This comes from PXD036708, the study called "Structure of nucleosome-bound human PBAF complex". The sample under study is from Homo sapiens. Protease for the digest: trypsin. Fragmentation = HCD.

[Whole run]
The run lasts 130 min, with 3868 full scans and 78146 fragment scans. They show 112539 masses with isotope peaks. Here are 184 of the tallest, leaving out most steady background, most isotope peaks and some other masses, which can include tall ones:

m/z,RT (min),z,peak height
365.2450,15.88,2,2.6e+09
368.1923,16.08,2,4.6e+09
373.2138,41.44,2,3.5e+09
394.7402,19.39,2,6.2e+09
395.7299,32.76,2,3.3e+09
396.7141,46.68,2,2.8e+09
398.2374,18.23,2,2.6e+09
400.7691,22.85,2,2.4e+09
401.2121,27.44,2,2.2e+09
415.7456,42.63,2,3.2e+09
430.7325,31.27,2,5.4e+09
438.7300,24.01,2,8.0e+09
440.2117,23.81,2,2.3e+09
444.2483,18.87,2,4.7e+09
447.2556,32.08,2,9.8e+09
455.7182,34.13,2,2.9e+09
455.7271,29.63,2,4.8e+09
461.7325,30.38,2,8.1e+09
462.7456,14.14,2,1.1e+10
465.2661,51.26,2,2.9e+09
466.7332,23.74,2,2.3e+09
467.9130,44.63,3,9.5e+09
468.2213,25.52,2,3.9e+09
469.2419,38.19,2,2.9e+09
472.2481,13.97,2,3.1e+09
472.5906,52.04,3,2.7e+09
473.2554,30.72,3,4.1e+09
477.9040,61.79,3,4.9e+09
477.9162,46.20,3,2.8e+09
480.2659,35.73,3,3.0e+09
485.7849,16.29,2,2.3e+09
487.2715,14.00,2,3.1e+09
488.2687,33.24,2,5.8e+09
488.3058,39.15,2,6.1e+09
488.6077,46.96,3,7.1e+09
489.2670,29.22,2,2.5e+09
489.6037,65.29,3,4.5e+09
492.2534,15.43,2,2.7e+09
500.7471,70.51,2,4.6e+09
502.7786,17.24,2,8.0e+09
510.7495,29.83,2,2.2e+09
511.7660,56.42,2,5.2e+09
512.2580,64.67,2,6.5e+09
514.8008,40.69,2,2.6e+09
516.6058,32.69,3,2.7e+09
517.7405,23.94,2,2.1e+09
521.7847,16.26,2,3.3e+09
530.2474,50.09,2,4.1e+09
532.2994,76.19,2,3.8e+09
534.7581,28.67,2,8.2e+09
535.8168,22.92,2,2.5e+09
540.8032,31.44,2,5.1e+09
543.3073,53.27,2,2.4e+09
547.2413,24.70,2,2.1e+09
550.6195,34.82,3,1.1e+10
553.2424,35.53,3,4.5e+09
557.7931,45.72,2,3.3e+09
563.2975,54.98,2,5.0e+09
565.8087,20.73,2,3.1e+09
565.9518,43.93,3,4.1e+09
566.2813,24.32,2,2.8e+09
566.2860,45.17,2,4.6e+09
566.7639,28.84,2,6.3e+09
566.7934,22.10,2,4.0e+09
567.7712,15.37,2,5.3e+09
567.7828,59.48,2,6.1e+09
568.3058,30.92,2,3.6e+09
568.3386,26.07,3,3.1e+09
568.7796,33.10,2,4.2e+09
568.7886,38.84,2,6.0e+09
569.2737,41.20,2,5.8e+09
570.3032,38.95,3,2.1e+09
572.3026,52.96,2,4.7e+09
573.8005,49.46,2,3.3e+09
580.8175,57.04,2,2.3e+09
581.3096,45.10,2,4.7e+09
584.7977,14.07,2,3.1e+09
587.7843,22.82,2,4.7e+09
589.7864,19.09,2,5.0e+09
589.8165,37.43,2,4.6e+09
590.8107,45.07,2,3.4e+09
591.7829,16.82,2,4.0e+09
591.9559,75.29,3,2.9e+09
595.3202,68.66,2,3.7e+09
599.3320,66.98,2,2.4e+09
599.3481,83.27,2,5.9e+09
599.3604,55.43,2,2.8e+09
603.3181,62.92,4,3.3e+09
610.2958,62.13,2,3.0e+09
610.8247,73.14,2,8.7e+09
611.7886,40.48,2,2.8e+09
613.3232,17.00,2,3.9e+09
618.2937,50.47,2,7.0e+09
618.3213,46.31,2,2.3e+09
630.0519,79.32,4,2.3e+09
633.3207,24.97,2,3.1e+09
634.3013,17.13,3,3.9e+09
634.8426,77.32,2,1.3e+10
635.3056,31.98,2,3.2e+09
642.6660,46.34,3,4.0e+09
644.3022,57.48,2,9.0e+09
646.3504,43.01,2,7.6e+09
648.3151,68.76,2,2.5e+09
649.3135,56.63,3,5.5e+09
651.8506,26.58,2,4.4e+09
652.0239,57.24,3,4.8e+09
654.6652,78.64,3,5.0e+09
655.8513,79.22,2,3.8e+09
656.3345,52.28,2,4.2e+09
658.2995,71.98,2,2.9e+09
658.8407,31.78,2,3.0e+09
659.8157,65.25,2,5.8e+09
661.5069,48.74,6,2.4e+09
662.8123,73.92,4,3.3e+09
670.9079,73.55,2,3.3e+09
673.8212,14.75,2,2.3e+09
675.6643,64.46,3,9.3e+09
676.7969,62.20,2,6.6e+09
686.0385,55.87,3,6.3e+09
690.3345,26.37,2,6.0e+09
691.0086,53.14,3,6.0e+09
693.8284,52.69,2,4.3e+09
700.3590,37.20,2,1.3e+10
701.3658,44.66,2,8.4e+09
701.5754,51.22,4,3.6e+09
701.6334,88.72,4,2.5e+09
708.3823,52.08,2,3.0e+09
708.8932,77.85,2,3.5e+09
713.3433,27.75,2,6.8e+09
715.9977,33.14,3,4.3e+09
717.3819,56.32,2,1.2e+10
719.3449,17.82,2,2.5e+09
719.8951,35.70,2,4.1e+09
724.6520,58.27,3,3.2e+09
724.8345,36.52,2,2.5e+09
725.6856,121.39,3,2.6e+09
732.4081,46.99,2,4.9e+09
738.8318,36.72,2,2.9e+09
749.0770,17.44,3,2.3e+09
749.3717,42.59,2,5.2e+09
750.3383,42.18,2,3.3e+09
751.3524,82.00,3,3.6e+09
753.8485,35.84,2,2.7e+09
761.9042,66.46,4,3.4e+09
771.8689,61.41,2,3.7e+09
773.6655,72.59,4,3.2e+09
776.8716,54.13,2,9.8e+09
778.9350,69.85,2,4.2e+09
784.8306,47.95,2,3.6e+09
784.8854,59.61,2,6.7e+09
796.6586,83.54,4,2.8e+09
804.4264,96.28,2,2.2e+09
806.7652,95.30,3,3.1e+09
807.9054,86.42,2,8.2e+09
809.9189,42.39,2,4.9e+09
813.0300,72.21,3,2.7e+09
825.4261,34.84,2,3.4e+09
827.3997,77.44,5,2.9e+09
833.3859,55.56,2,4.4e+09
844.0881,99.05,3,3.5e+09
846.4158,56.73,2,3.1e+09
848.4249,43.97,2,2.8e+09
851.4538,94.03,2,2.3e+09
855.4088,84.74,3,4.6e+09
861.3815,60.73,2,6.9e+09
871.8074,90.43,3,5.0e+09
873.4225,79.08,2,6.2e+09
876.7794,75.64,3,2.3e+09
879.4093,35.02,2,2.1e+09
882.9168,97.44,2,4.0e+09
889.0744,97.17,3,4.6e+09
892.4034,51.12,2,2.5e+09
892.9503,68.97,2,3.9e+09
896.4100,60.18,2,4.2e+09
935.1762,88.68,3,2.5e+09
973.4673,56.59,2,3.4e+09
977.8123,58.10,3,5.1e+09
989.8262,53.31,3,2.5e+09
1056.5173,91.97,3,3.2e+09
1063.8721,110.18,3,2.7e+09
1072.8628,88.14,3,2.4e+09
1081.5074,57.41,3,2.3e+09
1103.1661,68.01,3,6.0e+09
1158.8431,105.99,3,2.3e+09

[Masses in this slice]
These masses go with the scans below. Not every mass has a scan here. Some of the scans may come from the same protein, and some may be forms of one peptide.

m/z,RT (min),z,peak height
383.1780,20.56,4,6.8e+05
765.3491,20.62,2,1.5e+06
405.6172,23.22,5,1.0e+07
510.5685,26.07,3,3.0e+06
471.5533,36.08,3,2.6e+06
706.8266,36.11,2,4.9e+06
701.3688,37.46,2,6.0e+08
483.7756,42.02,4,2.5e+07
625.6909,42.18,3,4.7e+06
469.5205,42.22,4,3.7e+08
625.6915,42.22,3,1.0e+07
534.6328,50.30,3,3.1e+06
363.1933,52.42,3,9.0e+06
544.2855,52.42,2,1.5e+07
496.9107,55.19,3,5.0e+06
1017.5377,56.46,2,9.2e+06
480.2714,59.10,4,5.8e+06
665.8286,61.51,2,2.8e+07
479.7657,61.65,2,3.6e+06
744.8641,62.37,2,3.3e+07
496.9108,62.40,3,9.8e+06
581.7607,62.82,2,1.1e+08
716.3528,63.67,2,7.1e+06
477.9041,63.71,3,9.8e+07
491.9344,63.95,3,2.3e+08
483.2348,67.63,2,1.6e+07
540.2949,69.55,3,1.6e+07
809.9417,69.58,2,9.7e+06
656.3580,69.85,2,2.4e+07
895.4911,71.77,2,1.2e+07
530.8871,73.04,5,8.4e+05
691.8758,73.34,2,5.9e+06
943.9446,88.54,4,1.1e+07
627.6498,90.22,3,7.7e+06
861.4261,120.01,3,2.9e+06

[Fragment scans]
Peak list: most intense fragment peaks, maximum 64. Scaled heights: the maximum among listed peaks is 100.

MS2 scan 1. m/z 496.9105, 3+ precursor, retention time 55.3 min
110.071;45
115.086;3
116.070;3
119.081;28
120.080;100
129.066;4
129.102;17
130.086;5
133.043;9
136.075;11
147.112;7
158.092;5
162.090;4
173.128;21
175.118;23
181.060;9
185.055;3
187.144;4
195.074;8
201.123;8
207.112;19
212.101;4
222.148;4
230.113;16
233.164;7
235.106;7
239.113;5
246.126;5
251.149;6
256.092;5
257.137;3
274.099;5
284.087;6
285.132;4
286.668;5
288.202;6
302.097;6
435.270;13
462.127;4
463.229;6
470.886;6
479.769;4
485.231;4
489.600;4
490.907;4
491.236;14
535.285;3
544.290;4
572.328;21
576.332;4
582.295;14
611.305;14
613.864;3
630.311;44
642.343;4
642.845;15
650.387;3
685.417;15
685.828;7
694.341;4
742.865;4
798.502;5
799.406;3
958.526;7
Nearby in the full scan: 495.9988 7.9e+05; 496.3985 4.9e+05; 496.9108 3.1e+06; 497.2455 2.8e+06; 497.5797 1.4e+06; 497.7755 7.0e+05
Matched peaks:
120.080 → imm F
110.071 → imm H
630.311 → y9²⁺
175.118 → y1
572.328 → y4
230.113 → b2
685.417 → y5
491.236 → prec-NH3³⁺
435.270 → y3
133.043 → imm C(cam)
958.526 → y7
685.828 → y10-NH3²⁺
288.202 → y2
463.229 → y10³⁺
302.097 → internal D[Carbamidomethyl]E
284.087 → internal D[Carbamidomethyl]E-H2O
251.149 → internal LH
798.502 → y6
286.668 → y4²⁺
158.092 → y1-NH3
212.101 → b2-H2O
462.127 → internal D[Carbamidomethyl]EC[Carbamidomethyl]
285.132 → internal HF
544.290 → y8²⁺
479.769 → y7²⁺
694.341 → y10²⁺
490.907 → prec-H2O³⁺
535.285 → y8-H2O²⁺
257.137 → internal HF-CO
What it could be:
- TQD[Carbamidomethyl]EC[Carbamidomethyl]ILHFLR (confidence 0.80)
- TQDE[Carbamidomethyl]C[Carbamidomethyl]ILHFLR (confidence 0.10)
The peaks do not settle the modification site.
From: SWI/SNF complex subunit SMARCC1 (SMARCC1, Q92922) (or a close relative)

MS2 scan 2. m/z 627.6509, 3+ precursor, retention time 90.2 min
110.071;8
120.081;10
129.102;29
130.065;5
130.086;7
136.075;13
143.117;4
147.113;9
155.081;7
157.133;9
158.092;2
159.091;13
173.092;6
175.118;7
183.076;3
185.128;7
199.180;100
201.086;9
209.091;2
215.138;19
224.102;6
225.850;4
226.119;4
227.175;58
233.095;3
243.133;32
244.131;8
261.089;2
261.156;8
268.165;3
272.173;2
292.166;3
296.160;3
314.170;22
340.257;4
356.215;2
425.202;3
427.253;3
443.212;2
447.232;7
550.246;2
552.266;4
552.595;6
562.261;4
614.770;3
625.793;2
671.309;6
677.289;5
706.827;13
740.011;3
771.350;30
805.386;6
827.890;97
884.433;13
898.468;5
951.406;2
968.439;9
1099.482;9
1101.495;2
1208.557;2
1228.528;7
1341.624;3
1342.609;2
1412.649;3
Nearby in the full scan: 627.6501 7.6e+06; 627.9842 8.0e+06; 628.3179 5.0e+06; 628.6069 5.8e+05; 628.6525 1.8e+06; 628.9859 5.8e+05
Matched peaks:
199.180 → a2
827.890 → y13²⁺
227.175 → b2
243.133 → internal LE
771.350 → y12²⁺
129.102 → y1-H2O
314.170 → internal LEA
215.138 → internal LE-CO
706.827 → y11²⁺
884.433 → y14²⁺
159.091 → imm W
136.075 → imm Y
157.133 → internal AL-CO
147.113 → y1
201.086 → internal EA
968.439 → y7
1099.482 → y8
244.131 → y2-NH3
261.156 → y2
1228.528 → y9
447.232 → y3
185.128 → internal AL
130.086 → y1-NH3
671.309 → y10²⁺
552.595 → y13³⁺ iso1
805.386 → y6
173.092 → internal EA-CO
677.289 → y5
340.257 → b3
562.261 → y4
552.266 → y13³⁺
292.166 → internal YK
614.770 → y9²⁺
233.095 → internal EM-CO
296.160 → internal LEA-H2O
427.253 → internal LLEA
183.076 → internal EA-H2O
1412.649 → y11
1341.624 → y10
443.212 → internal EALE
550.246 → y8²⁺
261.089 → internal EM
356.215 → internal LLE
What it could be:
- LLLEALEMYKDDWNK (confidence 0.99)
From: SWI/SNF complex subunit SMARCC1 (SMARCC1, Q92922) (or a close relative)

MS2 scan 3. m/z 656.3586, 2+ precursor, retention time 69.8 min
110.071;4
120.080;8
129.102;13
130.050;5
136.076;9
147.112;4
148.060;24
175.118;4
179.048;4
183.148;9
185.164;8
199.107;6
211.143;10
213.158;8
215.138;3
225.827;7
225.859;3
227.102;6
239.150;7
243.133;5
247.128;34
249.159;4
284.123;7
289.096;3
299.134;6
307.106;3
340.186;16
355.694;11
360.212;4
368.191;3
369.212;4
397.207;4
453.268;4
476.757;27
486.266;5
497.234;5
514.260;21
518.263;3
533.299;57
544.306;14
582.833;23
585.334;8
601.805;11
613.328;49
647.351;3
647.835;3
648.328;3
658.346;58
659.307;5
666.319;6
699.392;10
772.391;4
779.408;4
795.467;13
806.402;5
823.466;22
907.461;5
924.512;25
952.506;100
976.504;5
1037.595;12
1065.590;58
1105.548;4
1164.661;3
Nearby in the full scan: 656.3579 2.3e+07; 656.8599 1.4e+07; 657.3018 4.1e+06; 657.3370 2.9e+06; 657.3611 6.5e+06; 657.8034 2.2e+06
Matched peaks:
952.506 → b8
1065.590 → b9
533.299 → b9²⁺
613.328 → b5
247.128 → y2
476.757 → b8²⁺
924.512 → a8
148.060 → y1
582.833 → b10²⁺
823.466 → b7
514.260 → b4
340.186 → internal PLE
795.467 → a7
1037.595 → a9
355.694 → b6²⁺
699.392 → y6
211.143 → internal PL
183.148 → internal PL-CO
185.164 → internal LV-CO
585.334 → a5
213.158 → internal LV
239.150 → b2-NH3
486.266 → a4
130.050 → y1-H2O
497.234 → b4-NH3
243.133 → internal LE
360.212 → y3
453.268 → internal PLEL
1164.661 → b10
368.191 → b3-NH3
215.138 → internal LE-CO
647.351 → prec-H2O²⁺
What it could be:
- VREEVPLELVE (confidence 0.99)
From: SWI/SNF complex subunit SMARCC1 (SMARCC1, Q92922)

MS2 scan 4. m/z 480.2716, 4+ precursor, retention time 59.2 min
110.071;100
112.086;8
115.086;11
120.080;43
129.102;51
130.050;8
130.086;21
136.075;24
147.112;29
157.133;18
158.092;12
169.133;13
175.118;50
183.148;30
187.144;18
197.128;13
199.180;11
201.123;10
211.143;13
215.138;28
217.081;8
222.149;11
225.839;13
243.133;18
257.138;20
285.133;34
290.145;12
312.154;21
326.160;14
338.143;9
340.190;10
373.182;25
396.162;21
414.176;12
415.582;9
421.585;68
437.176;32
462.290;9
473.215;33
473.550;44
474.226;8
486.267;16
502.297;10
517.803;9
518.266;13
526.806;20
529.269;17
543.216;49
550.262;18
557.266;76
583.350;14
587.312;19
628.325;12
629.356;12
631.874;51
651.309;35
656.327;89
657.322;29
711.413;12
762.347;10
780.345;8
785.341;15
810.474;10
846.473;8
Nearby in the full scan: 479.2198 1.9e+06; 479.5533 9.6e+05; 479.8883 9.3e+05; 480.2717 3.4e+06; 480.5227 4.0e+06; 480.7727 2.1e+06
Matched peaks:
110.071 → imm H
656.327 → b5
557.266 → b4
421.585 → y11³⁺
631.874 → y11²⁺
129.102 → y1-H2O
147.112 → y1
130.086 → y1-NH3
526.806 → y9²⁺
529.269 → a4
583.350 → y10²⁺
711.413 → y6
115.086 → a1
810.474 → y7
462.290 → y8²⁺
517.803 → y9-H2O²⁺
338.143 → internal EAH
112.086 → imm R-NH3
What it could be:
- [Carbamyl]-VREEVPLELVEAHVKK (confidence 0.80)
- other (confidence 0.20)
From: SWI/SNF complex subunit SMARCC1 (SMARCC1, Q92922), if the peptide is right

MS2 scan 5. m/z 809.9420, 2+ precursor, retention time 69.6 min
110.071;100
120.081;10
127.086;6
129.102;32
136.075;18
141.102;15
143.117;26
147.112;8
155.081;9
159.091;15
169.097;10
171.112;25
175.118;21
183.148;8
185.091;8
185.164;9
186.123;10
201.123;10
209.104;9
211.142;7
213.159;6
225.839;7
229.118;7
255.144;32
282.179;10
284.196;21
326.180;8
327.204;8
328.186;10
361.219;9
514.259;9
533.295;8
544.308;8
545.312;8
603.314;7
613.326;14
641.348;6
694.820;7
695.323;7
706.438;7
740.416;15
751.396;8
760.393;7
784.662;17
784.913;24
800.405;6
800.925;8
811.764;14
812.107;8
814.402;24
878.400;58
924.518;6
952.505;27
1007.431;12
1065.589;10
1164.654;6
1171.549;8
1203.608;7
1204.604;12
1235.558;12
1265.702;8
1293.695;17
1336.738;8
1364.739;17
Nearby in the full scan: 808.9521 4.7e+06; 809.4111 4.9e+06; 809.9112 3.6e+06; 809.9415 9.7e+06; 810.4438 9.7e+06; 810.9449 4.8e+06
Relative to scan 3, this peptide measures about 307.17 Da heavier. Recurring here: scan 3's b4, b5, b8, b9, b9²⁺ and b10.
Matched peaks:
110.071 → imm H
255.144 → y2
952.505 → b8
1364.739 → b12
1293.695 → b11
613.326 → b5
1065.589 → b9
514.259 → b4
326.180 → y3
751.396 → b13²⁺
533.295 → b9²⁺
1265.702 → a11
1336.738 → a12
544.308 → y10-H2O²⁺
1164.654 → b10
What it could be:
- VREEVPLELVEAHV (confidence 0.99)
From: SWI/SNF complex subunit SMARCC1 (SMARCC1, Q92922)

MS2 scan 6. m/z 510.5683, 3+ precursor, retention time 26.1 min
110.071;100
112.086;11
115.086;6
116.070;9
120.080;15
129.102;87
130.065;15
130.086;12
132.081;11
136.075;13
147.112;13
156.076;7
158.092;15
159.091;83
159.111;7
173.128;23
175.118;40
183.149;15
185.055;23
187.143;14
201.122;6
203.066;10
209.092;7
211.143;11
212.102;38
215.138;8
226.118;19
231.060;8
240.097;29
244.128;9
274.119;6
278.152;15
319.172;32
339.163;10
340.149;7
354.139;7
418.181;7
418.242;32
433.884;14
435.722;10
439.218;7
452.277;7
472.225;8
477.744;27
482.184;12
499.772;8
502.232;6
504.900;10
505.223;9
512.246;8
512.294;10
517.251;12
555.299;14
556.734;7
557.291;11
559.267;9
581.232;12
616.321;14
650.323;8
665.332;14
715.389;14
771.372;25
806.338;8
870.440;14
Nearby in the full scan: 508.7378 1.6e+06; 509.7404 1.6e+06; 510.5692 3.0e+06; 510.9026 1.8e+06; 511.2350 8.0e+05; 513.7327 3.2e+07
Matched peaks:
110.071 → imm H
159.091 → imm W
175.118 → y1
418.242 → y4
319.172 → y3
771.372 → y7
158.092 → y1-NH3
278.152 → y5²⁺
433.884 → y11³⁺
555.299 → y5
870.440 → y8
112.086 → imm R-NH3
203.066 → a2
435.722 → y8²⁺
244.128 → internal N[Deamidated]K
650.323 → y11²⁺
472.225 → y12³⁺
499.772 → y9²⁺
231.060 → b2
354.139 → internal SEH
556.734 → b9²⁺
What it could be:
- DDWN[Deamidated]KVSEHVGSR (confidence 0.99)
From: SWI/SNF complex subunit SMARCC1 (SMARCC1, Q92922) (or a close relative)

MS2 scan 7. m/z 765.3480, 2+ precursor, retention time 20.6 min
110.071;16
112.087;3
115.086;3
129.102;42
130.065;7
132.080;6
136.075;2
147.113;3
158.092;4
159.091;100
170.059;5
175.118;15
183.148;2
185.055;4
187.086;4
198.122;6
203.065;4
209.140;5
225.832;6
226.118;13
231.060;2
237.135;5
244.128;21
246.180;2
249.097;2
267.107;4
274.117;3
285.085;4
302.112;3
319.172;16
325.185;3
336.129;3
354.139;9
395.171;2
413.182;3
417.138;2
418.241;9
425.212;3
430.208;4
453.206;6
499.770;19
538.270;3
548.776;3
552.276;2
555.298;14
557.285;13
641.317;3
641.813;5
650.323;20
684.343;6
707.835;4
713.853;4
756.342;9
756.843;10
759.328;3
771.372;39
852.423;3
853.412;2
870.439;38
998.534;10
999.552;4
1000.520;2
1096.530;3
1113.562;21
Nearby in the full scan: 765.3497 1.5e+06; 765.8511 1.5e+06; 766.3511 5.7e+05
The same neutral mass as scan 6, at another charge, but 5 min earlier. Shared peaks include that scan's y1, y3, y4, y5, y7, y8, y9²⁺ and y11²⁺.
Matched peaks:
159.091 → imm W
771.372 → y7
870.439 → y8
244.128 → internal N[Deamidated]K
1113.562 → y10
650.323 → y11²⁺
499.770 → y9²⁺
319.172 → y3
110.071 → imm H
175.118 → y1
555.298 → y5
557.285 → y10²⁺
998.534 → y9
756.843 → prec-NH3²⁺
354.139 → internal SEH
756.342 → prec-H2O²⁺
418.241 → y4
684.343 → y6
453.206 → internal VSEH
237.135 → internal HV
641.813 → y11-NH3²⁺
209.140 → internal HV-CO
430.208 → internal WN[Deamidated]K
267.107 → internal EH
707.835 → y12²⁺
203.065 → a2
158.092 → y1-NH3
759.328 → b6
336.129 → internal SEH-H2O
112.087 → imm R-NH3
641.317 → y11-H2O²⁺
548.776 → y10-NH3²⁺
274.117 → internal DW-CO
1096.530 → y10-NH3
302.112 → internal DW
538.270 → y5-NH3
852.423 → y8-H2O
417.138 → b3
231.060 → b2
853.412 → y8-NH3
249.097 → internal EH-H2O
What it could be:
- DDWN[Deamidated]KVSEHVGSR (confidence 0.99)
From: SWI/SNF complex subunit SMARCC1 (SMARCC1, Q92922) (or a close relative)

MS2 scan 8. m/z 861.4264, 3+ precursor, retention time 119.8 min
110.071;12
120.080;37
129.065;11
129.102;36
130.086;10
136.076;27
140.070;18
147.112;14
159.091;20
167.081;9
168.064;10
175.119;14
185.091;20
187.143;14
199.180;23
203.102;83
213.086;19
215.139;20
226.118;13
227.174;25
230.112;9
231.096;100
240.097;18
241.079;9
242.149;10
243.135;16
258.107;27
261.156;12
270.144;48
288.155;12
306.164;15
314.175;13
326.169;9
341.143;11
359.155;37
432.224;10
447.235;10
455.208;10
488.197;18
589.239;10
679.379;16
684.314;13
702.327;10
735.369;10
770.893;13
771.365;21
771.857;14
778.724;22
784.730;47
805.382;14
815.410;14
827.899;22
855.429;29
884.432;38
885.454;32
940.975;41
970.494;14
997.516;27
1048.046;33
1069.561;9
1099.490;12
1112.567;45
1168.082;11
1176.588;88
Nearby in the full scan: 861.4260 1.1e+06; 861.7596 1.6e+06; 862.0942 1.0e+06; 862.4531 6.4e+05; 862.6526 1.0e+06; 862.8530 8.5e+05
Compared with scan 2, the neutral mass is about 701.33 Da heavier. The peaks in common include that scan's y1, y2, y3, y6, y8, y13²⁺ and y14²⁺.
Matched peaks:
231.096 → b2
1176.588 → y19²⁺
203.102 → a2
784.730 → y19³⁺
1112.567 → y18²⁺
940.975 → y15²⁺
884.432 → y14²⁺
359.155 → b3
129.102 → y1-H2O
1048.046 → y17²⁺
855.429 → prec-H2O³⁺
136.076 → imm Y
258.107 → internal EQ
997.516 → y16²⁺
227.174 → internal LL
199.180 → internal LL-CO
827.899 → y13²⁺
215.139 → internal TL
159.091 → imm W
213.086 → b2-H2O
488.197 → b4
240.097 → internal EQ-H2O
243.135 → internal LE
815.410 → b7
187.143 → internal TL-CO
147.112 → y1
805.382 → y6
684.314 → b6-H2O
261.156 → y2
1099.490 → y8
1168.082 → y19-NH3²⁺
341.143 → b3-H2O
589.239 → b5
702.327 → b6
447.235 → y3
130.086 → y1-NH3
230.112 → internal EQ-CO
What it could be:
- TEQETLLLLEALEMYKDDWNK (confidence 0.99)
From: SWI/SNF complex subunit SMARCC1 (SMARCC1, Q92922) (or a close relative)

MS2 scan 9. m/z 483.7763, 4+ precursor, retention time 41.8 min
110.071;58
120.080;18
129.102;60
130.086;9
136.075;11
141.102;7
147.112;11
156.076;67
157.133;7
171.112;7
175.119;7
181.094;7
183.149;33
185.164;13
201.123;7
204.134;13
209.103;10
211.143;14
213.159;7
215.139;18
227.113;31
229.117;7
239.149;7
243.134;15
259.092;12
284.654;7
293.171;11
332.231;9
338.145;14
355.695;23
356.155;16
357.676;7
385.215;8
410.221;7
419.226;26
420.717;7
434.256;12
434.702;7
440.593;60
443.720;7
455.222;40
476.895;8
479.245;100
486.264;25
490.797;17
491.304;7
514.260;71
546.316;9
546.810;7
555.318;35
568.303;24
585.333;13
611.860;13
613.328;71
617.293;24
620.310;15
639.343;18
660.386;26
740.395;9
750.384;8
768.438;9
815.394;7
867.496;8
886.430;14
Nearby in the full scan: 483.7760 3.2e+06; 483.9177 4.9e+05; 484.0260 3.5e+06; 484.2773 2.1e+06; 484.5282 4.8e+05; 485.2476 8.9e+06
Relative to scan 3, this peptide measures about 620.37 Da heavier. Recurring here: that scan's b4, b5 and b6²⁺. Shifted by that mass: that scan's y1 to 768.438 (y6 here), y2 to 867.496 (y7 here).
Matched peaks:
613.328 → b5
514.260 → b4
129.102 → y1-H2O
440.593 → y11³⁺
110.071 → imm H
555.318 → y9²⁺
660.386 → y11²⁺
486.264 → a4
355.695 → b6²⁺
120.080 → b2-NH3²⁺
490.797 → y8²⁺
338.145 → internal EAH
611.860 → y10²⁺
585.333 → a5
434.256 → y7²⁺
147.112 → y1
546.316 → y9-H2O²⁺
768.438 → y6
332.231 → y2
130.086 → y1-NH3
385.215 → b3
867.496 → y7
546.810 → y9-NH3²⁺
239.149 → b2-NH3
What it could be:
- VREEVPLELVEAHVK[Carbamidomethyl]K (confidence 0.60)
- VREEVPLELVEAH[Carbamidomethyl]VKK (confidence 0.10)
- other (confidence 0.30)
The peaks do not settle the modification site.
From: SWI/SNF complex subunit SMARCC1 (SMARCC1, Q92922), if the peptide is right

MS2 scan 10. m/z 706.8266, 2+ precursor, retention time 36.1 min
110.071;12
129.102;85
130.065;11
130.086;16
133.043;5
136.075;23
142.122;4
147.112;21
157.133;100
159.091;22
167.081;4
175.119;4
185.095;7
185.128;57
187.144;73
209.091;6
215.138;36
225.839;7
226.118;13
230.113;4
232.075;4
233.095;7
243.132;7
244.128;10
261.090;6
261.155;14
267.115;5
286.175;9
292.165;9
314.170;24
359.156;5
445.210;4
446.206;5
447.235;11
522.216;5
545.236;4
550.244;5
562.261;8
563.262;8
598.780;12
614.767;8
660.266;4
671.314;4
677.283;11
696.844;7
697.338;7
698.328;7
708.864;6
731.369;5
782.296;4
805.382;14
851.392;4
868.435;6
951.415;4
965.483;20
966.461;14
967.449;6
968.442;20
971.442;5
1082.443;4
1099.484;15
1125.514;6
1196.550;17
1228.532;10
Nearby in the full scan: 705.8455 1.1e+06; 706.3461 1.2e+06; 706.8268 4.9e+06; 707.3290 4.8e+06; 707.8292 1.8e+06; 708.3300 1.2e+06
Relative to scan 2, the neutral mass is about 468.29 Da lighter. The peaks in common include scan 2's y5, y6, y7, y8, y8²⁺, y9, y9²⁺ and y10²⁺.
Matched peaks:
157.133 → a2
129.102 → y1-H2O
185.128 → b2
215.138 → internal LE-CO
314.170 → b3
136.075 → imm Y
159.091 → imm W
147.112 → y1
968.442 → y7
130.086 → y1-NH3
1099.484 → y8
261.155 → y2
805.382 → y6
447.235 → y3
677.283 → y5
244.128 → y2-NH3
1228.532 → y9
286.175 → a3
292.165 → internal YK
614.767 → y9²⁺
562.261 → y4
243.132 → internal LE
233.095 → internal EM-CO
261.090 → internal EM
550.244 → y8²⁺
359.156 → internal KDD
522.216 → internal YKDD
851.392 → b7
445.210 → b4
951.415 → y7-NH3
545.236 → y4-NH3
660.266 → y5-NH3
671.314 → y10²⁺
What it could be:
- ALEMYKDDWNK (confidence 0.99)
From: SWI/SNF complex subunit SMARCC1 (SMARCC1, Q92922) (or a close relative)

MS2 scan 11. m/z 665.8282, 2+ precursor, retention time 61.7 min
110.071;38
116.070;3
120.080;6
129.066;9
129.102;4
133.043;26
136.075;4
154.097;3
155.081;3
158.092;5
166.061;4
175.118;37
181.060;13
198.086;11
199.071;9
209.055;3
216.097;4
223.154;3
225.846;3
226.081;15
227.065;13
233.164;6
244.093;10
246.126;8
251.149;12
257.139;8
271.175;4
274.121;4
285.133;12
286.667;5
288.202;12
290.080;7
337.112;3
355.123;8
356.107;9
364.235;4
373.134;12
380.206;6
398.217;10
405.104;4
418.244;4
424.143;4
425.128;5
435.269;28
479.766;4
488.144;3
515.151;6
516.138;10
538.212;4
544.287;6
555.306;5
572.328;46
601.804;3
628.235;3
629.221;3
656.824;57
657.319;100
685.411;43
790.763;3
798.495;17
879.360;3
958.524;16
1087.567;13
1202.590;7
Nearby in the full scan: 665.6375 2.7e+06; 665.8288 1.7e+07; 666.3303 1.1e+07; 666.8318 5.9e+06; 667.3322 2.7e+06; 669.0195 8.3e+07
Matched peaks:
657.319 → prec-NH3²⁺
656.824 → prec-H2O²⁺
572.328 → y4
685.411 → y5
110.071 → imm H
175.118 → y1
435.269 → y3
133.043 → imm C(cam)
798.495 → y6
958.524 → y7
226.081 → b2-H2O
227.065 → b2-NH3
1087.567 → y8
285.133 → internal HF
288.202 → y2
373.134 → b3
251.149 → internal LH
244.093 → b2
516.138 → b4-NH3
398.217 → internal LHF
356.107 → b3-NH3
257.139 → internal HF-CO
355.123 → b3-H2O
246.126 → internal C[Carbamidomethyl]I-CO
290.080 → internal EC[Carbamidomethyl]
1202.590 → y9
515.151 → b4-H2O
544.287 → y8²⁺
120.080 → imm F
158.092 → y1-NH3
555.306 → y4-NH3
216.097 → a2
418.244 → y3-NH3
479.766 → y7²⁺
364.235 → internal ILH
405.104 → internal DEC[Carbamidomethyl]
271.175 → y2-NH3
274.121 → internal C[Carbamidomethyl]I
628.235 → b5-H2O
223.154 → internal LH-CO
601.804 → y9²⁺
629.221 → b5-NH3
879.360 → b7-NH3
What it could be:
- QDEC[Carbamidomethyl]ILHFLR (confidence 0.99)
From: SWI/SNF complex subunit SMARCC1 (SMARCC1, Q92922) (or a close relative)

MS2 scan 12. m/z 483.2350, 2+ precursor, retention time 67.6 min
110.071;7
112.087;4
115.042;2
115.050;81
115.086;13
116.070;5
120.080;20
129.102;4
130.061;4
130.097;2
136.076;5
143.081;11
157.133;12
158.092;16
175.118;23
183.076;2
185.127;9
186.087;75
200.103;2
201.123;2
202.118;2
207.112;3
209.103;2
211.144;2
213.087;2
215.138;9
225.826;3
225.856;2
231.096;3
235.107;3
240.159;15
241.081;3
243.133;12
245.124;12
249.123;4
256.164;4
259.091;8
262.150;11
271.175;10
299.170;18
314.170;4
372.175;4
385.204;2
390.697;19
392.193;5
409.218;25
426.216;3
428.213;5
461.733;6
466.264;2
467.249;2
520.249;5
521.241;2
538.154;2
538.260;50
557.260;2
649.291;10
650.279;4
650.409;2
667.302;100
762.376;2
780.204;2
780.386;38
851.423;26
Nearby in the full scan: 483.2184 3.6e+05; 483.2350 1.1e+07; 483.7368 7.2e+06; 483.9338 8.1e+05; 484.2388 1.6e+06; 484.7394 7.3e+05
Matched peaks:
667.302 → y5
115.050 → b1
186.087 → b2
538.260 → y4
780.386 → y6
851.423 → y7
409.218 → y3
175.118 → y1
120.080 → imm F
390.697 → y6²⁺
299.170 → b3
158.092 → a2
243.133 → internal LE
157.133 → internal AL-CO
245.124 → y2-NH3
262.150 → y2
649.291 → y5-H2O
271.175 → a3
215.138 → internal LE-CO
185.127 → internal AL
259.091 → internal EE
392.193 → y3-NH3
520.249 → y4-H2O
428.213 → b4
314.170 → internal ALE
650.279 → y5-NH3
112.087 → imm R-NH3
372.175 → internal LEE
241.081 → internal EE-H2O
426.216 → y7²⁺
207.112 → internal FS-CO
235.107 → internal FS
231.096 → internal EE-CO
762.376 → y6-H2O
557.260 → b5
What it could be:
- [Carbamyl]-AALEEFSR (confidence 0.90)
From: SWI/SNF complex subunit SMARCC1 (SMARCC1, Q92922)

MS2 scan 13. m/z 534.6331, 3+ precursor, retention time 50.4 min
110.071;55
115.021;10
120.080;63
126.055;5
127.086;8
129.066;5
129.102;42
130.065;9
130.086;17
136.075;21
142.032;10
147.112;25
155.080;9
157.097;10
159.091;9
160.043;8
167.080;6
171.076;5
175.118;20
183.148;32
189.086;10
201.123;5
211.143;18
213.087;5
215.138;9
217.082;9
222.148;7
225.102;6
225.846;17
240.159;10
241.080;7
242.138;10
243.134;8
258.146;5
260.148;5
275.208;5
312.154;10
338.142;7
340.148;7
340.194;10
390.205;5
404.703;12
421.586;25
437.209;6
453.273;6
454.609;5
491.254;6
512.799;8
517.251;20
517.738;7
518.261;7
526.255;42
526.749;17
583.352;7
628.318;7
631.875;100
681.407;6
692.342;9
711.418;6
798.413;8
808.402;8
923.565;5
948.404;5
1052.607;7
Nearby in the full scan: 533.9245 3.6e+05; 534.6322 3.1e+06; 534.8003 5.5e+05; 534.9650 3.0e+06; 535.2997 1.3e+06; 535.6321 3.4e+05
Matched peaks:
631.875 → y11²⁺
110.071 → imm H
129.102 → y1-H2O
147.112 → y1
421.586 → y11³⁺
130.086 → y1-NH3
312.154 → a3
241.080 → b2
1052.607 → y9
340.148 → b3
338.142 → internal EAH
583.352 → y10²⁺
681.407 → y12²⁺
437.209 → b4
711.418 → y6
453.273 → internal PLEL
923.565 → y8
213.087 → a2
275.208 → y2
454.609 → y12³⁺
What it could be:
- EE[Dehydrated]VPLELVEAHVKK (confidence 0.45)
- E[Dehydrated]EVPLELVEAHVKK (confidence 0.45)
The peaks do not settle the modification site.
From: SWI/SNF complex subunit SMARCC1 (SMARCC1, Q92922)

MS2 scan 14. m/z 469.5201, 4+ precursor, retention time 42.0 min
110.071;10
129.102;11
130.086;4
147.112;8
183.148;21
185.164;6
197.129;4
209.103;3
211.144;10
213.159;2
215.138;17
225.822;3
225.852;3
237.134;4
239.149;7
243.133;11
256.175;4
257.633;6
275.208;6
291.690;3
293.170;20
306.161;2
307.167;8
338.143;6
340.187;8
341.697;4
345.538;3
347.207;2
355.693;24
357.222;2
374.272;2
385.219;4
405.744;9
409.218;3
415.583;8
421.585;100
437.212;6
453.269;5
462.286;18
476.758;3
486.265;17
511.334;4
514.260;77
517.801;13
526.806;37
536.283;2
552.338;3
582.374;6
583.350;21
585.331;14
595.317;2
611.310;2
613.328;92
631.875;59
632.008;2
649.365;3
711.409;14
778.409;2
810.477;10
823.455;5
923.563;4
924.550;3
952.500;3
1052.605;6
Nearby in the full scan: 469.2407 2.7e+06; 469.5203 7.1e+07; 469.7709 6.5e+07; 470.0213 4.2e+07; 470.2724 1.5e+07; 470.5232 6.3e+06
Compared with scan 5, this peptide measures about 256.18 Da heavier. Recurring here: scan 5's b4, b5 and b8. Moved by the same mass: that scan's y2 to 511.334 (y4 here), y3 to 582.374 (y5 here).
Matched peaks:
421.585 → y11³⁺
613.328 → b5
514.260 → b4
631.875 → y11²⁺
526.806 → y9²⁺
355.693 → b6²⁺
583.350 → y10²⁺
183.148 → internal PL-CO
462.286 → y8²⁺
215.138 → internal LE-CO
486.265 → a4
585.331 → a5
711.409 → y6
517.801 → y9-H2O²⁺
129.102 → y1-H2O
243.133 → internal LE
810.477 → y7
211.144 → internal PL
110.071 → imm H
405.744 → y7²⁺
307.167 → b5²⁺
340.187 → internal PLE
147.112 → y1
239.149 → b2-NH3
338.143 → internal EAH
185.164 → internal LV-CO
275.208 → y2
437.212 → internal VEAH
582.374 → y5
257.633 → b4²⁺
1052.605 → y9
823.455 → b7
453.269 → internal PLEL
923.563 → y8
130.086 → y1-NH3
256.175 → b2
385.219 → b3
511.334 → y4
197.129 → internal VP
237.134 → internal HV
476.758 → b8²⁺
952.500 → b8
209.103 → internal AH
552.338 → internal PLELV
291.690 → y5²⁺
595.317 → b5-H2O
357.222 → a3
374.272 → y3
213.159 → internal LV
347.207 → y6-H2O²⁺
What it could be:
- VREEVPLELVEAHVKK (confidence 0.99)
From: SWI/SNF complex subunit SMARCC1 (SMARCC1, Q92922)

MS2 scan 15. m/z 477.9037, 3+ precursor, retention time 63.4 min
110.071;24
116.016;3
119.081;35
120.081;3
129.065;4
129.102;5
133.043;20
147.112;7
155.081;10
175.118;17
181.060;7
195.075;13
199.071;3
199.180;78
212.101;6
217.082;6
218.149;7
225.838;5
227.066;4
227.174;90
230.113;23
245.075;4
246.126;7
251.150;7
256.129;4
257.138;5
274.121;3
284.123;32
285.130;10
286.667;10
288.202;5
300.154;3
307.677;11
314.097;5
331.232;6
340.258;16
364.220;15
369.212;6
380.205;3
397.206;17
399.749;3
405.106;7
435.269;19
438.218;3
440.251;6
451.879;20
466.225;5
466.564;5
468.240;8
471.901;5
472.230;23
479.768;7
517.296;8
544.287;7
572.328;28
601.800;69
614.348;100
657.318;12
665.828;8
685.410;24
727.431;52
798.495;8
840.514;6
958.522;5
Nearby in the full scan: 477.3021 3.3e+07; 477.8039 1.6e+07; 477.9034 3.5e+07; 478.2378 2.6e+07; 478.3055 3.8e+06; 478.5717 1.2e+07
Compared with scan 11, the neutral mass is about 101.05 Da heavier. Recurring here: scan 11's y3, y4, y5, y6, y7, y7²⁺, y8²⁺ and y9²⁺.
Matched peaks:
601.800 → y9²⁺
572.328 → y4
110.071 → imm H
685.410 → y5
472.230 → prec-NH3³⁺
230.113 → b2
133.043 → imm C(cam)
435.269 → y3
175.118 → y1
657.318 → y10-NH3²⁺
286.667 → y4²⁺
798.495 → y6
665.828 → y10²⁺
544.287 → y8²⁺
405.106 → internal DEC[Carbamidomethyl]
479.768 → y7²⁺
212.101 → b2-H2O
288.202 → y2
471.901 → prec-H2O³⁺
958.522 → y7
399.749 → y6²⁺
120.081 → imm F
What it could be:
- TQDEC[Carbamidomethyl]ILHFLR (confidence 0.99)
From: SWI/SNF complex subunit SMARCC1 (SMARCC1, Q92922) (or a close relative)

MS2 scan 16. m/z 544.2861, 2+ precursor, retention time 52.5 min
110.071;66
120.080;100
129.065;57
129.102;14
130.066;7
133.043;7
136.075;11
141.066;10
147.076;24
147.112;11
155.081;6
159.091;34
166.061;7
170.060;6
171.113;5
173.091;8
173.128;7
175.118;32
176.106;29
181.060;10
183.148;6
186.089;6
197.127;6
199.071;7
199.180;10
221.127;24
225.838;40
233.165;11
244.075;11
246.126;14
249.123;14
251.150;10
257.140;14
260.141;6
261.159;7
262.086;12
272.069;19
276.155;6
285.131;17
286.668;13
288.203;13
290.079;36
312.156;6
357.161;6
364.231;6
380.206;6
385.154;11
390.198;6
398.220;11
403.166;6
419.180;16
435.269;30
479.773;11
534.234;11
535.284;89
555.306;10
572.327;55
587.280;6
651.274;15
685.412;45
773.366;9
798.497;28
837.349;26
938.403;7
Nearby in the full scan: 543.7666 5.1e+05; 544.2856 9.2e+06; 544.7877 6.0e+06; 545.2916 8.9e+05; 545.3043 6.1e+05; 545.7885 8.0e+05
Relative to scan 11, this peptide measures about 243.08 Da lighter. Shared peaks include scan 11's y1, y2, y3, y4, y5, y6 and y7²⁺.
Matched peaks:
120.080 → imm F
535.284 → prec-H2O²⁺
110.071 → imm H
572.327 → y4
685.412 → y5
290.079 → b2
175.118 → y1
435.269 → y3
798.497 → y6
272.069 → b2-H2O
286.668 → y4²⁺
288.203 → y2
262.086 → a2
233.165 → internal FL-CO
385.154 → b3-H2O
398.220 → internal LHF
479.773 → y7²⁺
555.306 → y4-NH3
251.150 → internal LH
261.159 → internal FL
133.043 → imm C(cam)
364.231 → internal ILH
403.166 → b3
What it could be:
- EC[Carbamidomethyl]ILHFLR (confidence 0.99)
From: SWI/SNF complex subunit SMARCC1 (SMARCC1, Q92922) (or a close relative)

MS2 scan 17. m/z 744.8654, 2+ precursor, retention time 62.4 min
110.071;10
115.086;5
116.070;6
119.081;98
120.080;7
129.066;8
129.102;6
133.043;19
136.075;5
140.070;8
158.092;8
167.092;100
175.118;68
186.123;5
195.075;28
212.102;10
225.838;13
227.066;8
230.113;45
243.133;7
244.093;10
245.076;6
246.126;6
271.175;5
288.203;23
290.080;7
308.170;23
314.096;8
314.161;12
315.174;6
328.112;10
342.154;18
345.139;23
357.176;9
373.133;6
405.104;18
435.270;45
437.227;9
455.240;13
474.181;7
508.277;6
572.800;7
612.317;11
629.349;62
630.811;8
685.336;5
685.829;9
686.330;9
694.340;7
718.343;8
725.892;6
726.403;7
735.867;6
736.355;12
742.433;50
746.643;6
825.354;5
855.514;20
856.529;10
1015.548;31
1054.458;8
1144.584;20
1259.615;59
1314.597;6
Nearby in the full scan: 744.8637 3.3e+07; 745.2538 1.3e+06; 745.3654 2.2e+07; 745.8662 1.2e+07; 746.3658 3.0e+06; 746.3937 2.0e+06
Against scan 15, the neutral mass is about 57.03 Da heavier. The peaks in common include scan 15's b2, y1, y2 and y3. Moved by the same mass, divided by the ion's charge: scan 15's y4 to 629.349, y5 to 742.433, y6 to 855.514, y7 to 1015.548, y7²⁺ to 508.277.
Matched peaks:
175.118 → y1
629.349 → y4
1259.615 → y9
742.433 → y5
230.113 → b2
435.270 → y3
1015.548 → y7
345.139 → b3
288.203 → y2
308.170 → internal LH[Carbamidomethyl]
855.514 → y6
1144.584 → y8
133.043 → imm C(cam)
405.104 → internal DEC[Carbamidomethyl]
342.154 → internal H[Carbamidomethyl]F
455.240 → internal LH[Carbamidomethyl]F
314.161 → internal H[Carbamidomethyl]F-CO
736.355 → prec-NH3²⁺
110.071 → imm H
244.093 → internal QD
212.102 → b2-H2O
328.112 → b3-NH3
686.330 → y10-NH3²⁺ iso1
685.829 → y10-NH3²⁺
1054.458 → b8
227.066 → internal DE-H2O
158.092 → y1-NH3
474.181 → b4
572.800 → y8²⁺
290.080 → internal EC[Carbamidomethyl]
120.080 → imm F
694.340 → y10²⁺
245.076 → internal DE
373.133 → internal QDE
508.277 → y7²⁺
685.336 → y10-H2O²⁺
271.175 → y2-NH3
What it could be:
- TQDEC[Carbamidomethyl]ILH[Carbamidomethyl]FLR (confidence 0.90)
From: SWI/SNF complex subunit SMARCC1 (SMARCC1, Q92922) (or a close relative)

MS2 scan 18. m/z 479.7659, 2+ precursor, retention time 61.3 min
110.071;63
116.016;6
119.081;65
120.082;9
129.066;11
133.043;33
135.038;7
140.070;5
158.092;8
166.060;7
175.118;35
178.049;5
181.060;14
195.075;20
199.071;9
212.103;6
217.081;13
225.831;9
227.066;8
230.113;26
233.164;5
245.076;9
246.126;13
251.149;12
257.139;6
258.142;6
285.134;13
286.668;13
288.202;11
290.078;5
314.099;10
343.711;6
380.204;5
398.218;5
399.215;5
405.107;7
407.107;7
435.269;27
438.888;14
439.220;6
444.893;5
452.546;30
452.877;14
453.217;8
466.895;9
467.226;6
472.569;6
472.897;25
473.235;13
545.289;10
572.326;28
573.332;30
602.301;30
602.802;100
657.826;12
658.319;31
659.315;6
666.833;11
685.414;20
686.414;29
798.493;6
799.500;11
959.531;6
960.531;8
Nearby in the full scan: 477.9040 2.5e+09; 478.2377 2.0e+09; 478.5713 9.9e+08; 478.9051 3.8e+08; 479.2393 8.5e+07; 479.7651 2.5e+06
Relative to scan 16, the neutral mass is about 129.04 Da lighter. Recurring here: that scan's y1, y2, y3, y4, y4²⁺, y5 and y6.
Matched peaks:
110.071 → imm H
175.118 → y1
133.043 → a1
572.326 → y4
435.269 → y3
685.414 → y5
286.668 → y4²⁺
246.126 → a2
288.202 → y2
120.082 → imm F
158.092 → y1-NH3
798.493 → y6
398.218 → internal LHF
What it could be:
- C[Carbamidomethyl]ILHFLR (confidence 0.99)
From: SWI/SNF complex subunit SMARCC1 (SMARCC1, Q92922) (or a close relative)

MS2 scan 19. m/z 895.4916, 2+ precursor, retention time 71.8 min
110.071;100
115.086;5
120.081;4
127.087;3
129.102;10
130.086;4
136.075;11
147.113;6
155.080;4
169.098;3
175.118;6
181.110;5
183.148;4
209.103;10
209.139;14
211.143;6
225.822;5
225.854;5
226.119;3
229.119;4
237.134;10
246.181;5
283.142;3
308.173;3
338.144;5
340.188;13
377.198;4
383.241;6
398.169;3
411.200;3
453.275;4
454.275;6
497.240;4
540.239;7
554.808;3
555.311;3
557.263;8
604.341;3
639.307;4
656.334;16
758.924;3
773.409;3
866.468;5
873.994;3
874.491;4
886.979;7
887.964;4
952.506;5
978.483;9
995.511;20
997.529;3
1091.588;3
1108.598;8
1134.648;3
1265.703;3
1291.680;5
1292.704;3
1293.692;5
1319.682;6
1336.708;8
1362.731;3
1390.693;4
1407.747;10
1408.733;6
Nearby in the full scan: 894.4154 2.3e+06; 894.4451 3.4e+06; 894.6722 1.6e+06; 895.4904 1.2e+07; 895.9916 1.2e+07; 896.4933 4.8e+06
Matched peaks:
110.071 → imm H
995.511 → b8
656.334 → b5
209.139 → internal HV-CO
340.188 → internal PLE
1407.747 → b12
129.102 → y1-H2O
209.103 → internal AH
237.134 → internal HV
978.483 → b8-NH3
1336.708 → b11
1108.598 → b9
557.263 → b4
540.239 → b4-NH3
886.979 → prec-NH3²⁺
383.241 → y3
147.113 → y1
1319.682 → b11-NH3
211.143 → internal PL
454.275 → y4
115.086 → a1
338.144 → internal EAH
246.181 → y2
866.468 → b7
183.148 → internal PL-CO
639.307 → b5-NH3
130.086 → y1-NH3
229.119 → internal EV
1091.588 → b9-NH3
411.200 → b3-NH3
1134.648 → y10
308.173 → internal AHV
555.311 → b9²⁺ iso1
554.808 → b9²⁺
604.341 → b10²⁺
What it could be:
- [Carbamyl]-VREEVPLELVEAHVK (confidence 0.75)
- other (confidence 0.25)
From: SWI/SNF complex subunit SMARCC1 (SMARCC1, Q92922), if the peptide is right

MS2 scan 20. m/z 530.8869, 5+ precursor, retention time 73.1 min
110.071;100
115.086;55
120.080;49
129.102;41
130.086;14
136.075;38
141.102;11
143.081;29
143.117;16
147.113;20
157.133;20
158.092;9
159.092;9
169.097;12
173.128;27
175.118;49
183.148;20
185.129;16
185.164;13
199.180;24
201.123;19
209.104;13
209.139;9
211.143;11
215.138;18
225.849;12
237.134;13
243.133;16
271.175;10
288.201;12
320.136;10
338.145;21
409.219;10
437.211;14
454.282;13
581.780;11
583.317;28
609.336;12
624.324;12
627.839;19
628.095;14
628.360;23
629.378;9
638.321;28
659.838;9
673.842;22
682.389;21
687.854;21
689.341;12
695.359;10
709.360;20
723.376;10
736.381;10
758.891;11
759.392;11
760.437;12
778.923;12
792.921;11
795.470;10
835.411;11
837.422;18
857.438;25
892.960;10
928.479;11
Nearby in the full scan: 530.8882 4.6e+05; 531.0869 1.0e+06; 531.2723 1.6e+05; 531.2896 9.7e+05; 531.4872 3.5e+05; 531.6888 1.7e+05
Matched peaks:
110.071 → imm H
115.086 → a2
120.080 → imm F
129.102 → y1-H2O
143.081 → b2
583.317 → y5
338.145 → internal EAH
682.389 → y6
147.113 → y1
709.360 → b12²⁺
437.211 → internal VEAH
130.086 → y1-NH3
454.282 → y4
759.392 → b13²⁺ iso1
928.479 → b16²⁺
758.891 → b13²⁺
795.470 → y7
320.136 → internal EAH-H2O
What it could be:
- AALEEFSRVREEVPLELVEAHVK (confidence 0.90)
From: SWI/SNF complex subunit SMARCC1 (SMARCC1, Q92922)

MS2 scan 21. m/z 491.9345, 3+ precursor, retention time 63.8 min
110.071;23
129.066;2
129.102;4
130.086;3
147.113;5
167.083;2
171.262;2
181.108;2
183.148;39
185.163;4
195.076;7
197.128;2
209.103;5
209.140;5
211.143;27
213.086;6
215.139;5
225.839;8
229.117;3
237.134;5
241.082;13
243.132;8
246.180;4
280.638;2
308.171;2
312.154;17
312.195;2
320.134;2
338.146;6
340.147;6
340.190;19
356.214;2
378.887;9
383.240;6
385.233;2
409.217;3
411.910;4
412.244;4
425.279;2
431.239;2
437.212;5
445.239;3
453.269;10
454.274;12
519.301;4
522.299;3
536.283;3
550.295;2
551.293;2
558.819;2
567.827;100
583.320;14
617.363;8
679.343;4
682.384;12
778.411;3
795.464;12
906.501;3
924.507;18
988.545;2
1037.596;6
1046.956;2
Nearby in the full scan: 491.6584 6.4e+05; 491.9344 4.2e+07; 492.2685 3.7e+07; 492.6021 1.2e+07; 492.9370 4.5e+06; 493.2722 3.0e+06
Against scan 20, this peptide measures about 1176.62 Da lighter. The peaks in common include scan 20's y1, y4, y5, y6 and y7.
Matched peaks:
567.827 → y10²⁺
183.148 → internal PL-CO
211.143 → internal PL
110.071 → imm H
924.507 → y8
312.154 → a3
583.320 → y5
241.082 → b2
454.274 → y4
795.464 → y7
682.384 → y6
453.269 → internal PLEL
378.887 → y10³⁺
243.132 → internal LE
617.363 → y11²⁺
1037.596 → y9
383.240 → y3
338.146 → internal EAH
213.086 → a2
340.147 → b3
437.212 → internal VEAH
147.113 → y1
237.134 → internal HV
215.139 → internal LE-CO
209.103 → internal AH
209.140 → internal HV-CO
412.244 → y11³⁺ iso1
246.180 → y2
519.301 → y9²⁺
411.910 → y11³⁺
129.102 → y1-H2O
130.086 → y1-NH3
906.501 → y8-H2O
229.117 → internal EV
308.171 → internal AHV
320.134 → internal EAH-H2O
558.819 → y10-H2O²⁺
181.108 → internal AH-CO
197.128 → internal VP
550.295 → b5
356.214 → internal LEL
What it could be:
- [Glu->pyro-Glu]-EEVPLELVEAHVK (confidence 0.75)
- other (confidence 0.25)
From: SWI/SNF complex subunit SMARCC1 (SMARCC1, Q92922), if the peptide is right

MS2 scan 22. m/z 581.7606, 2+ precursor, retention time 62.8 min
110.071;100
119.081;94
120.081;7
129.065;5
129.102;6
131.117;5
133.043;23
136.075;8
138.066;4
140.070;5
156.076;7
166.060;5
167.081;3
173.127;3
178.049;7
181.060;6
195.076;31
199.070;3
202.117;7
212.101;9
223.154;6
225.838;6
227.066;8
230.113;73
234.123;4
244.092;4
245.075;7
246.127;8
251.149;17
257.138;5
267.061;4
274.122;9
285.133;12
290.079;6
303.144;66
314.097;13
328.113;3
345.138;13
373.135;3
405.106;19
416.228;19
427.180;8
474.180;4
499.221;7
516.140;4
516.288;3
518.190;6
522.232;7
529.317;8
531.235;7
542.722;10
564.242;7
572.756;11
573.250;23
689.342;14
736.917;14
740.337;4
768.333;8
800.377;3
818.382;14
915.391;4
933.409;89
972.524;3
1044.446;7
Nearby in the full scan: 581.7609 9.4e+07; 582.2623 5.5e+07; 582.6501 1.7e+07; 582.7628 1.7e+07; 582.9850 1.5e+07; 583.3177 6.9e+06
Relative to scan 15, the neutral mass is about 269.18 Da lighter. The peaks in common include scan 15's b2. Moved by the same mass, divided by the ion's charge: that scan's y4 to 303.144 (y2 here), y5 to 416.228 (y3 here), y7 to 689.342 (y5 here), y10²⁺ to 531.235 (y8²⁺ here).
Matched peaks:
110.071 → imm H
933.409 → y7
230.113 → b2
303.144 → y2
573.250 → prec-NH3²⁺
133.043 → imm C(cam)
405.106 → internal DEC[Carbamidomethyl]
416.228 → y3
251.149 → internal LH
689.342 → y5
818.382 → y6
345.138 → b3
285.133 → y2-H2O
572.756 → prec-H2O²⁺
212.101 → b2-H2O
274.122 → internal C[Carbamidomethyl]I
246.127 → internal C[Carbamidomethyl]I-CO
227.066 → internal DE-H2O
499.221 → b8²⁺
531.235 → y8²⁺
1044.446 → y8-NH3
202.117 → a2
120.081 → imm F
245.075 → internal DE
522.232 → y8-H2O²⁺
518.190 → internal DEC[Carbamidomethyl]I
290.079 → internal EC[Carbamidomethyl]
223.154 → internal LH-CO
474.180 → b4
915.391 → y7-H2O
244.092 → internal QD
800.377 → y6-H2O
373.135 → internal QDE
328.113 → b3-NH3
What it could be:
- TQDEC[Carbamidomethyl]ILHF (confidence 0.99)
From: SWI/SNF complex subunit SMARCC1 (SMARCC1, Q92922) (or a close relative)

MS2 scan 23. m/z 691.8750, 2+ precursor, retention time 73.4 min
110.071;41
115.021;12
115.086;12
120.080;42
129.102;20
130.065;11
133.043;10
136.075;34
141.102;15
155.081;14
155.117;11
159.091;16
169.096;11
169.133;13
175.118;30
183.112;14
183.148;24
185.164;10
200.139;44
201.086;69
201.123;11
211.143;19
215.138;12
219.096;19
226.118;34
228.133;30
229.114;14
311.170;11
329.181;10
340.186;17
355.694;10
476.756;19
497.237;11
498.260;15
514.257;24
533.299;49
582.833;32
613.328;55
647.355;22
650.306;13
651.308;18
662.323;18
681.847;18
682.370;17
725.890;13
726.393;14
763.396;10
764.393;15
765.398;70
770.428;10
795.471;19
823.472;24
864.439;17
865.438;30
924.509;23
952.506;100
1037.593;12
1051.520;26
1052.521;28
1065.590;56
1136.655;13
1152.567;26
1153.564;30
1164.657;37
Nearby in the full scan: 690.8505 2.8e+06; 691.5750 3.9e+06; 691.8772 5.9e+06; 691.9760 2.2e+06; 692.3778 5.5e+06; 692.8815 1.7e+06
Compared with scan 3, the neutral mass is about 71.03 Da heavier. The peaks in common include scan 3's b5, b6²⁺, b8, b8²⁺, b9, b9²⁺, b10 and b10²⁺. Shifted by that mass: scan 3's y1 to 219.096 (y2 here), y6 to 770.428 (y7 here).
Matched peaks:
952.506 → b8
201.086 → y2-H2O
1065.590 → b9
613.328 → b5
533.299 → b9²⁺
1164.657 → b10
582.833 → b10²⁺
514.257 → b4
924.509 → a8
647.355 → b11²⁺
476.756 → b8²⁺
219.096 → y2
340.186 → internal PLE
1037.593 → a9
497.237 → b4-NH3
770.428 → y7
355.694 → b6²⁺
What it could be:
- VREEVPLELVEA (confidence 0.99)
From: SWI/SNF complex subunit SMARCC1 (SMARCC1, Q92922)

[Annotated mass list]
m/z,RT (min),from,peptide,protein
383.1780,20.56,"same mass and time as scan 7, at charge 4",DDWN[Deamidated]KVSEHVGSR,SMARCC1 (or a close relative)
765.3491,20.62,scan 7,DDWN[Deamidated]KVSEHVGSR,SMARCC1 (or a close relative)
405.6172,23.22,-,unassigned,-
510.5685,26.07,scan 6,DDWN[Deamidated]KVSEHVGSR,SMARCC1 (or a close relative)
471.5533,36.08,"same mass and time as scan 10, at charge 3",ALEMYKDDWNK,SMARCC1 (or a close relative)
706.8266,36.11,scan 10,ALEMYKDDWNK,SMARCC1 (or a close relative)
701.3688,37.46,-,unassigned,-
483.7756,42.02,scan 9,VREEVPLELVEAHVK[Carbamidomethyl]K (uncertain),"SMARCC1, if the peptide is right"
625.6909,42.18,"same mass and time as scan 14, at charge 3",VREEVPLELVEAHVKK,SMARCC1
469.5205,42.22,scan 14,VREEVPLELVEAHVKK,SMARCC1
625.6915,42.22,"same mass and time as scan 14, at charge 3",VREEVPLELVEAHVKK,SMARCC1
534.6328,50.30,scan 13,EE[Dehydrated]VPLELVEAHVKK (site uncertain),SMARCC1
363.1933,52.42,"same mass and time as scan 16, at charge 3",EC[Carbamidomethyl]ILHFLR,SMARCC1 (or a close relative)
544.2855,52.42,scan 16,EC[Carbamidomethyl]ILHFLR,SMARCC1 (or a close relative)
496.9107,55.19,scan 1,TQD[Carbamidomethyl]EC[Carbamidomethyl]ILHFLR (site uncertain),SMARCC1 (or a close relative)
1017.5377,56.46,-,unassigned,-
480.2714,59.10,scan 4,[Carbamyl]-VREEVPLELVEAHVKK (uncertain),"SMARCC1, if the peptide is right"
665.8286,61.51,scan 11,QDEC[Carbamidomethyl]ILHFLR,SMARCC1 (or a close relative)
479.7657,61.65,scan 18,C[Carbamidomethyl]ILHFLR,SMARCC1 (or a close relative)
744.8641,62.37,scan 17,TQDEC[Carbamidomethyl]ILH[Carbamidomethyl]FLR,SMARCC1 (or a close relative)
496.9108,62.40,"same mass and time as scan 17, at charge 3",TQDEC[Carbamidomethyl]ILH[Carbamidomethyl]FLR,SMARCC1 (or a close relative)
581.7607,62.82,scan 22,TQDEC[Carbamidomethyl]ILHF,SMARCC1 (or a close relative)
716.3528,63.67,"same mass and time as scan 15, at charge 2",TQDEC[Carbamidomethyl]ILHFLR,SMARCC1 (or a close relative)
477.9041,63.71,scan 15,TQDEC[Carbamidomethyl]ILHFLR,SMARCC1 (or a close relative)
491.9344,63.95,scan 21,[Glu->pyro-Glu]-EEVPLELVEAHVK (uncertain),"SMARCC1, if the peptide is right"
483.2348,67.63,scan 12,[Carbamyl]-AALEEFSR,SMARCC1
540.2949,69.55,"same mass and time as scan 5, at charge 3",VREEVPLELVEAHV,SMARCC1
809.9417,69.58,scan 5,VREEVPLELVEAHV,SMARCC1
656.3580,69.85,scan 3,VREEVPLELVE,SMARCC1
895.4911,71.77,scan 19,[Carbamyl]-VREEVPLELVEAHVK (uncertain),"SMARCC1, if the peptide is right"
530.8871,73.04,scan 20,AALEEFSRVREEVPLELVEAHVK,SMARCC1
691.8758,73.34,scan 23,VREEVPLELVEA,SMARCC1
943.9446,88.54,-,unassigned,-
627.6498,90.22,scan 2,LLLEALEMYKDDWNK,SMARCC1 (or a close relative)
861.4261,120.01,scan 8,TEQETLLLLEALEMYKDDWNK,SMARCC1 (or a close relative)

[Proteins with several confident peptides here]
- Scans 1, 2, 3, 5, 6, 7, 8, 10, 11, 12, 13, 14, 15, 16, 17, 18, 20, 22 and 23: 16 peptides of SWI/SNF complex subunit SMARCC1 (SMARCC1, Q92922). These scans cover residues 624-663 and 717-740 of its 1105 residues. 9 of the peptides could also come from a close relative. Scans 4, 9, 19 and 21 may belong here too.